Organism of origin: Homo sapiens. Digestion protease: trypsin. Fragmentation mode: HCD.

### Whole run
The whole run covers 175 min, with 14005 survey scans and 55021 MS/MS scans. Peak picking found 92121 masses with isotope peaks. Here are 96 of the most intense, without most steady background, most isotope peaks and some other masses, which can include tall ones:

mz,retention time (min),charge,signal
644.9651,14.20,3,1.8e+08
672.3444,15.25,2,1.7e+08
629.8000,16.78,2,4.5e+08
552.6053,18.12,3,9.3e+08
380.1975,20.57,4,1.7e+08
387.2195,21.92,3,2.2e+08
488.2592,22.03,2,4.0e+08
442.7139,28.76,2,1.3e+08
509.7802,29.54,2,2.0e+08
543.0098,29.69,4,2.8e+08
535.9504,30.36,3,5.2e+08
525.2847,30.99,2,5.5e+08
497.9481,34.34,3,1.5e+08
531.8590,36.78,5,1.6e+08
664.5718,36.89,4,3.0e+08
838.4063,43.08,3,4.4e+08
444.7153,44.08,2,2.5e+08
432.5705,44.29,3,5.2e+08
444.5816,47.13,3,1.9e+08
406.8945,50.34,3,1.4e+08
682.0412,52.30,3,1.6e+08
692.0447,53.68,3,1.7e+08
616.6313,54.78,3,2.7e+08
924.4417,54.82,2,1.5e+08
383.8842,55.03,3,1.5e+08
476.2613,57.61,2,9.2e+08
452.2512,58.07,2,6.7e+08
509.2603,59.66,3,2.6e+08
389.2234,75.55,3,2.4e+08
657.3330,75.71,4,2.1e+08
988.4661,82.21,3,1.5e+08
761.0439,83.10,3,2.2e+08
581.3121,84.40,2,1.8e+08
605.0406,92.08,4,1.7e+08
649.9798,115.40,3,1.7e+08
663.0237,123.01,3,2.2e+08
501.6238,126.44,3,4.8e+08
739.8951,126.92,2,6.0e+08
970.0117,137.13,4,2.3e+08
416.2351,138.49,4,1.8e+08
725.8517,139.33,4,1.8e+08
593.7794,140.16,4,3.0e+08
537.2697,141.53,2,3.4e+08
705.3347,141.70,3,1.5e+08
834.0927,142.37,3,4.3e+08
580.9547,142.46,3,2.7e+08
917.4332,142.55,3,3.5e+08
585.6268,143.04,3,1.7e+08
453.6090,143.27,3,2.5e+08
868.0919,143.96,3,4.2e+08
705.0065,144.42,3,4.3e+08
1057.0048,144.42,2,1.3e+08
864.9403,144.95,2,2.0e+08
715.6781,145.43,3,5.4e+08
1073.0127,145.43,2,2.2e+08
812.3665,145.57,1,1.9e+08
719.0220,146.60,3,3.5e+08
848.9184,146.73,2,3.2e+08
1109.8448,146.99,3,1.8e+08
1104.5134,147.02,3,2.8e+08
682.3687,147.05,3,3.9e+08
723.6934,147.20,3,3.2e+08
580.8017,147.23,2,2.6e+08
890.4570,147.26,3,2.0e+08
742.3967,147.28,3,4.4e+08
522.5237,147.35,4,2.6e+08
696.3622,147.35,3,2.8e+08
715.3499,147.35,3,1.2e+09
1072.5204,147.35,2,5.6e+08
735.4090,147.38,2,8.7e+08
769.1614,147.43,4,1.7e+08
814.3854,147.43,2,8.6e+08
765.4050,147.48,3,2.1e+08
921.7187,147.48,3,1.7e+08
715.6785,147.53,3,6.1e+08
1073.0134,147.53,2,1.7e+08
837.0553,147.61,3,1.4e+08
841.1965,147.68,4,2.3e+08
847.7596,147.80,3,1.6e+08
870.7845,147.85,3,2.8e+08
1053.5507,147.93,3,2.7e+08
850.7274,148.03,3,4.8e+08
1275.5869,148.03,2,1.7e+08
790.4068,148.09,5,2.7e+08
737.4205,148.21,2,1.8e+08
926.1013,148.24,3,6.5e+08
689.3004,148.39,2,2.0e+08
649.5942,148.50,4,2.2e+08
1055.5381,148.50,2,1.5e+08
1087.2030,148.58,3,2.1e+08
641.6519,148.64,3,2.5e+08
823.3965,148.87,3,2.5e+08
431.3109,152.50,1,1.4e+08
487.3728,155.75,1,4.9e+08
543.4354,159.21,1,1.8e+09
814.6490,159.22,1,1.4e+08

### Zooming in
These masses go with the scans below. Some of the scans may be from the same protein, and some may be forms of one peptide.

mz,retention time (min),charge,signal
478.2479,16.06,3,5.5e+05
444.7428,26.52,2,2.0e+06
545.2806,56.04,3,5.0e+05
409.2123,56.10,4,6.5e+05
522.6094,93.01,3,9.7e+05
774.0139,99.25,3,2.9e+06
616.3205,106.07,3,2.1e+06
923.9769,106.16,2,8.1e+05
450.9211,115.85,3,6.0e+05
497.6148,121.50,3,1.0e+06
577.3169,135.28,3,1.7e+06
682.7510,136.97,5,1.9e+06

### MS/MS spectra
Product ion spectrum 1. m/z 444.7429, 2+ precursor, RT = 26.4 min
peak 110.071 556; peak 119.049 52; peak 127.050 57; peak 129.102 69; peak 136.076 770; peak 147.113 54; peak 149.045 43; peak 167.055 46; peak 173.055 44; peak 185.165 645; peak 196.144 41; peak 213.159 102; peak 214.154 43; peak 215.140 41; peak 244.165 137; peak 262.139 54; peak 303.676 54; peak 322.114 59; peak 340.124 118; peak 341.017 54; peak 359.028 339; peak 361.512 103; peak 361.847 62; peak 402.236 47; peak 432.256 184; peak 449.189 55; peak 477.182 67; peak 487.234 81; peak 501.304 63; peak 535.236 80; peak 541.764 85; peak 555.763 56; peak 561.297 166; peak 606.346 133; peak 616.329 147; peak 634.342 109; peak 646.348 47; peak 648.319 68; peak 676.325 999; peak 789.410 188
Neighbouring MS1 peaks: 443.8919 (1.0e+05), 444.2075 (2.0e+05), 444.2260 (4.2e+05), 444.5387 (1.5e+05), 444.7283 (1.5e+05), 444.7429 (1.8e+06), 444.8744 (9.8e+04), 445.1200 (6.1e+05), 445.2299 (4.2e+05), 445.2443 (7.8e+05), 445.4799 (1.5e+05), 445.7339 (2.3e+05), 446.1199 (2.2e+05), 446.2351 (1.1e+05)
Peak labels: 147.113 y1 | 432.256 y3 | 561.297 y4 | 676.325 y5 | 213.159 b2 | 129.102 y1-H2O | 185.165 a2
Call: IVDEREK
Confidence: fairly high
Protein: NADH dehydrogenase (ubiquinone) complex I, assembly factor 6 (NDUFAF6, Q330K2)

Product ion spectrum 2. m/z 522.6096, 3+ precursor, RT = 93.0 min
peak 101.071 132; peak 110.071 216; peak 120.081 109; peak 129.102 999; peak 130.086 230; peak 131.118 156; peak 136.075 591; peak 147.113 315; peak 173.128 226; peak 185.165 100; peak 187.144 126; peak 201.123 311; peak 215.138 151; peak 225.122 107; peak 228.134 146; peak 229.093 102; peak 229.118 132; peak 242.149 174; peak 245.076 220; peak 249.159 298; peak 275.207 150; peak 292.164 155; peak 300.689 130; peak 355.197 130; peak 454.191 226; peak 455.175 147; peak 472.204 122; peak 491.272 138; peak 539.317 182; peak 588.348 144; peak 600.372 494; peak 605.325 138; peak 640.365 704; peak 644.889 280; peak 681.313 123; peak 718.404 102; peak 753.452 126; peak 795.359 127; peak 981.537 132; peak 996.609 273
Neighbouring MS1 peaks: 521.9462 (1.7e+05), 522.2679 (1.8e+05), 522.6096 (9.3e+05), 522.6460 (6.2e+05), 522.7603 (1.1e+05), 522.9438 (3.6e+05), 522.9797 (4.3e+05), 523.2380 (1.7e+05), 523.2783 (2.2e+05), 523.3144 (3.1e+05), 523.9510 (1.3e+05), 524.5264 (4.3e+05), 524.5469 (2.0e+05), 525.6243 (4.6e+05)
Peak labels: 147.113 y1 | 275.207 y2 | 539.317 y4 | 640.365 y5 | 753.452 y6 | 981.537 y8 | 491.272 y8++ | 605.325 y10++ | 472.204 b4 | 129.102 y1-H2O | 130.086 y1-NH3 | 454.191 b4-H2O | 455.175 b4-NH3 | 681.313 b6-H2O | 795.359 b7-H2O | 101.071 a1 | 187.144 internal IT-CO | 201.123 internal DL-CO | 215.138 internal IT | 228.134 internal IN | 229.093 internal NN | 229.118 internal DL | 292.164 internal YK | 136.075 immonium Y
Call: QDLDINNITTYKK
Confidence: fairly high
Close rivals: QLDDINNITTYKK (very low)
Protein: Calbindin (CALB1, P05937)

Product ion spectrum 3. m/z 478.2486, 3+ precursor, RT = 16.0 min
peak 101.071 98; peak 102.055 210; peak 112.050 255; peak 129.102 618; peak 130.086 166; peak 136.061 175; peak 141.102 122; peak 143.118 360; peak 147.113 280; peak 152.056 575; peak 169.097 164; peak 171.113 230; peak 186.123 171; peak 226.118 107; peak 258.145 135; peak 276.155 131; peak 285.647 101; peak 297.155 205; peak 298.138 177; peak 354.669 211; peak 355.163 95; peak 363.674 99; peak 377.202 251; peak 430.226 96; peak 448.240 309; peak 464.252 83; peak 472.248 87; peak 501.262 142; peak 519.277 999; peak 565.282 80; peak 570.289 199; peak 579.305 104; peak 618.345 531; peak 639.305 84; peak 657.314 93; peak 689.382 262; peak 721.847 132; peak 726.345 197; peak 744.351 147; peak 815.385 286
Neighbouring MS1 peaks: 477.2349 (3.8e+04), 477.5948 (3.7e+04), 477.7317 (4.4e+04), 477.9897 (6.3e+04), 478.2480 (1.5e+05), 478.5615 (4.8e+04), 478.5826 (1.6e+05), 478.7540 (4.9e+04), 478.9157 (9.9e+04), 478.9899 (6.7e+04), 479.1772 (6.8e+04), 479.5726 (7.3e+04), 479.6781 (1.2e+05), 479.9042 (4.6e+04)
Peak labels: 147.113 y1 | 276.155 y2 | 377.202 y3 | 448.240 y4 | 519.277 y5 | 618.345 y6 | 689.382 y7 | 570.289 b6 | 285.647 b6++ | 657.314 b7 | 744.351 b8 | 815.385 b9 | 129.102 y1-H2O | 130.086 y1-NH3 | 258.145 y2-H2O | 430.226 y4-H2O | 501.262 y5-H2O | 639.305 b7-H2O | 726.345 b8-H2O | 363.674 b8-H2O++ | 472.248 precursor-H2O+++ | 141.102 internal PA-CO | 143.118 internal AV-CO | 169.097 internal PA | 171.113 internal AV | 186.123 internal GK | 298.138 internal PAE | 102.055 immonium E
Call: SGKPAESSAVAATEK
Confidence: high
Protein: NADH dehydrogenase [ubiquinone] 1 alpha subcomplex subunit 7 (NDUFA7, O95182)

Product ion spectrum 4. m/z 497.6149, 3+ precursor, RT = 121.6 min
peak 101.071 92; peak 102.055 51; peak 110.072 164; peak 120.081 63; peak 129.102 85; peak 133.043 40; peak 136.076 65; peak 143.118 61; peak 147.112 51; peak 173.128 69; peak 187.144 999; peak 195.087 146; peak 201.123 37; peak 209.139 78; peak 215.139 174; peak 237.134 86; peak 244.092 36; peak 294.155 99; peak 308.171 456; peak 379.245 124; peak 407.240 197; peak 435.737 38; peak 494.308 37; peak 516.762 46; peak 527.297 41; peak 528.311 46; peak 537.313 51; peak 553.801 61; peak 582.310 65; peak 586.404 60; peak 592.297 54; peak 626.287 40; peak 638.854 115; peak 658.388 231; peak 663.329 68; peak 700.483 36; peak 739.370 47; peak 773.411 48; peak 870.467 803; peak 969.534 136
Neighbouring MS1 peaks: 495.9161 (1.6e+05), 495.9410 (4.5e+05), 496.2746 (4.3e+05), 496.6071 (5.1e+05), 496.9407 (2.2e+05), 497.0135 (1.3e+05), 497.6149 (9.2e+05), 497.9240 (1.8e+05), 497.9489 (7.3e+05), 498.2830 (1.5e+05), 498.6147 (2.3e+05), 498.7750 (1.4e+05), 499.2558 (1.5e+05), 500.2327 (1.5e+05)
Peak labels: 658.388 y5 | 773.411 y6 | 870.467 y7 | 435.737 y7++ | 969.534 y8 | 553.801 y9++ | 582.310 y10++ | 638.854 y11++ | 215.139 b2 | 187.144 a2 | 195.087 internal GH | 209.139 internal HV-CO | 237.134 internal HV | 244.092 internal DQ | 294.155 internal GHV | 308.171 internal IGH | 407.240 internal IGHV | 527.297 internal QREI | 626.287 internal PDQRE | 739.370 internal PDQREI | 101.071 immonium Q | 102.055 immonium E | 110.072 immonium H
Call: TLIGHVPDQREII
Confidence: high
Protein: Phosphoenolpyruvate carboxykinase [GTP], mitochondrial (PCK2, Q16822)

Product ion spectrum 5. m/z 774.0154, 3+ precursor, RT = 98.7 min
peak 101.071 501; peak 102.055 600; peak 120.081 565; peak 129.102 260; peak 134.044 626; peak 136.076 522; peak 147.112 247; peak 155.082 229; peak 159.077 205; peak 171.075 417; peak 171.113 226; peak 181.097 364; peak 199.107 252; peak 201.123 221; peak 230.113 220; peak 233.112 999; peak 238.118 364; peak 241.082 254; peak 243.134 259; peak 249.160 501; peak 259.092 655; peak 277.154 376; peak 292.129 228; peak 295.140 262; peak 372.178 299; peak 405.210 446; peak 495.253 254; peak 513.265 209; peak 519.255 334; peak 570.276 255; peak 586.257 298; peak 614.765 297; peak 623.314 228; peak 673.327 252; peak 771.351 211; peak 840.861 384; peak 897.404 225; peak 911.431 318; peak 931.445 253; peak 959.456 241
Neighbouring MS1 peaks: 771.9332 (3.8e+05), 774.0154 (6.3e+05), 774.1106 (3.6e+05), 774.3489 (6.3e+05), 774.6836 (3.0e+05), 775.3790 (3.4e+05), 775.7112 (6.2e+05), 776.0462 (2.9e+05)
Peak labels: 134.044 y1 | 233.112 y2 | 277.154 b2 | 405.210 b3 | 519.255 b5 | 673.327 b7 | 249.160 a2 | 372.178 internal IEE | 570.276 internal PTIEE | 101.071 immonium Q | 102.055 immonium E | 136.076 immonium Y
Call: LYQGGPGGGSGGGGSGASGGPTIEEVD
Confidence: fairly high
Protein: Heat shock-related 70 kDa protein 2 (HSPA2, P54652)

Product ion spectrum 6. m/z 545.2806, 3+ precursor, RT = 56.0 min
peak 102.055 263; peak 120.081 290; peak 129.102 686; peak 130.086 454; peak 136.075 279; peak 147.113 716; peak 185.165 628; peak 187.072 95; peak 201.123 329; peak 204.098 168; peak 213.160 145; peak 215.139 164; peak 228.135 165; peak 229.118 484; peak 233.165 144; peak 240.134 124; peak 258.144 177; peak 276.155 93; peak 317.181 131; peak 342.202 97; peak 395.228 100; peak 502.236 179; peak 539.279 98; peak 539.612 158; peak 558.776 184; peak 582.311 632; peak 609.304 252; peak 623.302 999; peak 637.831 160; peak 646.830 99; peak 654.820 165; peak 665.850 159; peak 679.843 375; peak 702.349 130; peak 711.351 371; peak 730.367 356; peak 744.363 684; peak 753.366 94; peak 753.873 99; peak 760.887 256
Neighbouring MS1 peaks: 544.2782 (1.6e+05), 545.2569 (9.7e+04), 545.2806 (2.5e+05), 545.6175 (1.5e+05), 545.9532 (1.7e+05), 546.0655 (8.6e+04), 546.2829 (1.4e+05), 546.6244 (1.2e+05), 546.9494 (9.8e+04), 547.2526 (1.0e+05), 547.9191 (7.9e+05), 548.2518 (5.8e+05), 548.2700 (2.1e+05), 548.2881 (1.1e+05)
Peak labels: 147.113 y1 | 276.155 y2 | 502.236 b8++ | 558.776 b9++ | 623.302 b10++ | 679.843 b11++ | 744.363 b12++ | 129.102 y1-H2O | 130.086 y1-NH3 | 258.144 y2-H2O | 609.304 y10-NH3++ | 730.367 y12-H2O++ | 539.279 precursor-H2O+++ | 228.135 internal NL | 102.055 immonium E | 120.081 immonium F | 539.612 precursor-H2O+++ 13C
Call: RENFERGNLELEK
Confidence: fairly high
Protein: Intersectin-1 (ITSN1, Q15811)

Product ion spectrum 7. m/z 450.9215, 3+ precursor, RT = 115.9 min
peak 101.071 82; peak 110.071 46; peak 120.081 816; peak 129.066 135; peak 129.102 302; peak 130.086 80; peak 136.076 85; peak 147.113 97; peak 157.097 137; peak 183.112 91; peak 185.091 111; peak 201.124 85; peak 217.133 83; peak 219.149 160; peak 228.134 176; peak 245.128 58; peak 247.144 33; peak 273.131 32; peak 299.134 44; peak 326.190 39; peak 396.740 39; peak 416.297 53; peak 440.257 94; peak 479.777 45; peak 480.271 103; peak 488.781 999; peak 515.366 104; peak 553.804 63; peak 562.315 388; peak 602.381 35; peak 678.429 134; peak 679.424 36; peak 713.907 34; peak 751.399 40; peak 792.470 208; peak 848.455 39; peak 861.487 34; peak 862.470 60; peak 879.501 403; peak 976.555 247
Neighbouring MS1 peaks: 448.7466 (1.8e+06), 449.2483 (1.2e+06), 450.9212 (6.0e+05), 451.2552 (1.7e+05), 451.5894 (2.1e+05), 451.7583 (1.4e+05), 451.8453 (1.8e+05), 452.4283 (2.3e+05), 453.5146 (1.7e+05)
Peak labels: 147.113 y1 | 416.297 y3 | 515.366 y4 | 678.429 y5 | 792.470 y6 | 396.740 y6++ | 879.501 y7 | 440.257 y7++ | 976.555 y8 | 488.781 y8++ | 562.315 y9++ | 129.066 b2 | 228.134 b3 | 129.102 y1-H2O | 130.086 y1-NH3 | 861.487 y7-H2O | 862.470 y7-NH3 | 479.777 y8-H2O++ | 480.271 y8-NH3++ | 553.804 y9-NH3++ | 101.071 a2 | 157.097 internal GV | 185.091 internal PS | 217.133 internal FP-CO | 219.149 internal VF-CO | 245.128 internal FP | 247.144 internal VF | 299.134 internal PSN | 120.081 immonium F | 136.076 immonium Y
Call: AGVFPSNYVRLK
Confidence: high
Protein: Intersectin-1 (ITSN1, Q15811)

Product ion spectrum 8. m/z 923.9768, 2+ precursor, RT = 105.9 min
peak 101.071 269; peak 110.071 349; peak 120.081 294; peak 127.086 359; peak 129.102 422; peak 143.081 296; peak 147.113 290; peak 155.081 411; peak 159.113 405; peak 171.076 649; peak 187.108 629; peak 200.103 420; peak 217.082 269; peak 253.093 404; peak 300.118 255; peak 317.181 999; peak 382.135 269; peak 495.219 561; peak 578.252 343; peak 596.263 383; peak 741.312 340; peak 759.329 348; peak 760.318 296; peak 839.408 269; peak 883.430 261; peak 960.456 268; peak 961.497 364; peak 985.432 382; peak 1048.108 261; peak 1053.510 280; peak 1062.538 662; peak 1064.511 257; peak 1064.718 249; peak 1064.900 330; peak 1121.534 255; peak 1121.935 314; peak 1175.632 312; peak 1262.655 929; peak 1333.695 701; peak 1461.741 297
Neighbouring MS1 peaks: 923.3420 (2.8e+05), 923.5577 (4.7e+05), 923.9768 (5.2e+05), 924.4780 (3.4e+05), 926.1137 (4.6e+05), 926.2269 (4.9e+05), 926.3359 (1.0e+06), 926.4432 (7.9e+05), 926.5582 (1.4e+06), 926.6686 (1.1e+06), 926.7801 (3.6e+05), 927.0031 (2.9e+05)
Peak labels: 961.497 y8 | 1062.538 y9 | 1175.632 y10 | 1262.655 y11 | 1333.695 y12 | 1461.741 y13 | 187.108 b2 | 217.082 y2-H2O | 159.113 a2 | 101.071 immonium Q
Call: SVAQQASLTEQRLTVES
Confidence: fairly high
Protein: Rap1 GTPase-GDP dissociation stimulator 1 (RAP1GDS1, P52306)

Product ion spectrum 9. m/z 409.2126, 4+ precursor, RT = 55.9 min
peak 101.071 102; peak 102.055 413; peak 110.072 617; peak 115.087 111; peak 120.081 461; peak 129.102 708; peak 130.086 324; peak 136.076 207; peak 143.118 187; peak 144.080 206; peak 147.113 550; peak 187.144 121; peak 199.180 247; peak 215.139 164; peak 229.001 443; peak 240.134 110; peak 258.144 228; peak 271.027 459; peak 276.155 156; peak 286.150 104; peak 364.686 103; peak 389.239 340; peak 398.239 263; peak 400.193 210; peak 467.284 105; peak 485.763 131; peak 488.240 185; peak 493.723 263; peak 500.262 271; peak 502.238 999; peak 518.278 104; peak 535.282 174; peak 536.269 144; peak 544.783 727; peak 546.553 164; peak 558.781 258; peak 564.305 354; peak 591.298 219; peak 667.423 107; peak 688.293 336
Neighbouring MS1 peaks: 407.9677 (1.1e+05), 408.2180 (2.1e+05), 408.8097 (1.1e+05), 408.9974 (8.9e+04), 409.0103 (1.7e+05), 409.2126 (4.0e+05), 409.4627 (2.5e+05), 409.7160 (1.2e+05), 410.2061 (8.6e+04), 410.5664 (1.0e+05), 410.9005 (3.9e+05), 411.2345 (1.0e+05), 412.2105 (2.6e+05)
Same neutral mass as scan 6, in a different charge state and at about the same time. Recurring here: that scan's b8++, b9++, y1 and y2.
Peak labels: 147.113 y1 | 276.155 y2 | 389.239 y3 | 518.278 y4 | 286.150 b2 | 400.193 b3 | 502.238 b8++ | 558.781 b9++ | 129.102 y1-H2O | 130.086 y1-NH3 | 258.144 y2-H2O | 535.282 y9-H2O++ | 493.723 b8-NH3++ | 102.055 immonium E | 120.081 immonium F
Call: RENFERGNLELEK
Confidence: high
Protein: Intersectin-1 (ITSN1, Q15811)

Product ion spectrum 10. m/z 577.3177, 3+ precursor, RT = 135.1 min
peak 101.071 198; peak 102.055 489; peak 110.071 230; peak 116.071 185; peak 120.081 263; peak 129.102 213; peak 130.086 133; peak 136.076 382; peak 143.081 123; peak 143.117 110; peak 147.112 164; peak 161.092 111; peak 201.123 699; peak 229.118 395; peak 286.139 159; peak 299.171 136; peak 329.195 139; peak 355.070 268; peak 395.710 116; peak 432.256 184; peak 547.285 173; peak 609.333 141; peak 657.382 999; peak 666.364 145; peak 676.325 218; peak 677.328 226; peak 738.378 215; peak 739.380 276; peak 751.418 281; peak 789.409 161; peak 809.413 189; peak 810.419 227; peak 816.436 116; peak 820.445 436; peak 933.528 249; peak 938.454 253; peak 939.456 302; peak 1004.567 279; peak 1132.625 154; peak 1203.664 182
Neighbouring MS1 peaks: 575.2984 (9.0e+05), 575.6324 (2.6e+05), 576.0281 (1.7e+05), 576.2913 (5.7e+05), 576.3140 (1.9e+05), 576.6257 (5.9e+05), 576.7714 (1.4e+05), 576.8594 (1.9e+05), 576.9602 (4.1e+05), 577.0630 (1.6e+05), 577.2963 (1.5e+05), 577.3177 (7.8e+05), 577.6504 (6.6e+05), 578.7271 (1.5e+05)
Peak labels: 147.112 y1 | 657.382 y5 | 329.195 y5++ | 820.445 y6 | 933.528 y7 | 1004.567 y8 | 1132.625 y9 | 1203.664 y10 | 666.364 y11++ | 751.418 y13++ | 229.118 b2 | 286.139 b3 | 129.102 y1-H2O | 130.086 y1-NH3 | 201.123 a2 | 299.171 internal GLQ | 101.071 immonium Q | 102.055 immonium E | 136.076 immonium Y
Call: VEGLQAQALYPWRAK
Confidence: high
Protein: Intersectin-1 (ITSN1, Q15811)

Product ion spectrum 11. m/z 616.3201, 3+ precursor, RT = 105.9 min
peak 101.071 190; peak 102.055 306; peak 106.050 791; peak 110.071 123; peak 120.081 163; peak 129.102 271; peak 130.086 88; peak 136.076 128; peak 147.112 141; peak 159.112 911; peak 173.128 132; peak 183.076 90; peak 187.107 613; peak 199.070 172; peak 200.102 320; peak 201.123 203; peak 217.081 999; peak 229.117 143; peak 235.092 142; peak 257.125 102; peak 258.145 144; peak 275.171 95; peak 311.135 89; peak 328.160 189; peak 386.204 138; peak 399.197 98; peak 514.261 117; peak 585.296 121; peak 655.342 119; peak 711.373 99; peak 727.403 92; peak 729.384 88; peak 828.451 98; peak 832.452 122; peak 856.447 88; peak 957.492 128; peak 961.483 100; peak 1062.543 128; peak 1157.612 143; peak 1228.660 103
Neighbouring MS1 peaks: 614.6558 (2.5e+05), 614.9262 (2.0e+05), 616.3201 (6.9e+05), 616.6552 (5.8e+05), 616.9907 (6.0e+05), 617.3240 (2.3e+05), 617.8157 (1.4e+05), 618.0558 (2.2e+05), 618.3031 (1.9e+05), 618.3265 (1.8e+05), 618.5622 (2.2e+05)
Same neutral mass as scan 8, at another charge and at about the same time. Shared peaks include that scan's b2, y8 and y9.
Peak labels: 106.050 y1 | 235.092 y2 | 832.452 y7 | 961.483 y8 | 1062.543 y9 | 187.107 b2 | 258.145 b3 | 386.204 b4 | 514.261 b5 | 585.296 b6 | 217.081 y2-H2O | 1157.612 y10-H2O | 159.112 a2 | 173.128 internal SL-CO | 200.102 internal AQ | 201.123 internal SL | 229.117 internal VE | 257.125 internal QQ | 328.160 internal AQQ | 399.197 internal AQQA | 101.071 immonium Q | 102.055 immonium E
Call: SVAQQASLTEQRLTVES
Confidence: high
Protein: Rap1 GTPase-GDP dissociation stimulator 1 (RAP1GDS1, P52306)

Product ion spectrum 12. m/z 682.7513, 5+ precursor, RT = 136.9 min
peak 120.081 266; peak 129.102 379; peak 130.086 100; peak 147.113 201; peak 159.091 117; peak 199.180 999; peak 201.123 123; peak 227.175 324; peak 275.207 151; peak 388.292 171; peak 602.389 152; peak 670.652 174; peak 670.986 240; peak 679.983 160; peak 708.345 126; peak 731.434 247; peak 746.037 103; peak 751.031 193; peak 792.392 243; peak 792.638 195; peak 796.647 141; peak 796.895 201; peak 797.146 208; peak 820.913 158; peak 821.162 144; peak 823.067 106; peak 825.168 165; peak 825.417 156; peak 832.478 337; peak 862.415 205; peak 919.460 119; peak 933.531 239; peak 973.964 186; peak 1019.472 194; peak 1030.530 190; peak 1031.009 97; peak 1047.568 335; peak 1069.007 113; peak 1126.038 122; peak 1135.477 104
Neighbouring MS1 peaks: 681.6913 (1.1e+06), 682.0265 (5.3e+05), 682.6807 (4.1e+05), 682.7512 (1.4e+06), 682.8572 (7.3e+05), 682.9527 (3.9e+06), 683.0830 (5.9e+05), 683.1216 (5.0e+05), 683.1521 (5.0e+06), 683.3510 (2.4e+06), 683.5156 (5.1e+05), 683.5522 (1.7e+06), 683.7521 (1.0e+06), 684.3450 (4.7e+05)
Peak labels: 147.113 y1 | 275.207 y2 | 388.292 y3 | 602.389 y5 | 731.434 y6 | 832.478 y7 | 933.531 y8 | 1047.568 y9 | 227.175 b2 | 129.102 y1-H2O | 130.086 y1-NH3 | 825.417 b7-NH3 | 199.180 a2 | 120.081 immonium F | 159.091 immonium W
Call: ILDSQERAFWDVHRPVPGC[Carbamidomethyl]VNTTEVDIKK
Confidence: fairly high
Protein: Regulator of G-protein signaling 7 (RGS7, P49802)

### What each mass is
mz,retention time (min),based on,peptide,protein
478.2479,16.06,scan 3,SGKPAESSAVAATEK,NDUFA7
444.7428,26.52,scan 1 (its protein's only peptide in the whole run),IVDEREK,NDUFAF6 (rests on one peptide)
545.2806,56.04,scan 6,RENFERGNLELEK,ITSN1
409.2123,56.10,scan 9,RENFERGNLELEK,ITSN1
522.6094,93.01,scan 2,QDLDINNITTYKK,CALB1
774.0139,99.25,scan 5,LYQGGPGGGSGGGGSGASGGPTIEEVD,HSPA2
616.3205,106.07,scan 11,SVAQQASLTEQRLTVES,RAP1GDS1
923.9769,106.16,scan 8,SVAQQASLTEQRLTVES,RAP1GDS1
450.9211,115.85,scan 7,AGVFPSNYVRLK,ITSN1
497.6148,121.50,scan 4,TLIGHVPDQREII,PCK2
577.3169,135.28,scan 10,VEGLQAQALYPWRAK,ITSN1
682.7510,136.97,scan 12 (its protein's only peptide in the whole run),ILDSQERAFWDVHRPVPGC[Carbamidomethyl]VNTTEVDIKK,RGS7 (rests on one peptide)

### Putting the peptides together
- Scans 6, 7, 9 and 10: 3 peptides of Intersectin-1 (ITSN1, Q15811). These scans cover residues 355-367, 913-927 and 1047-1058 of its 1721 residues.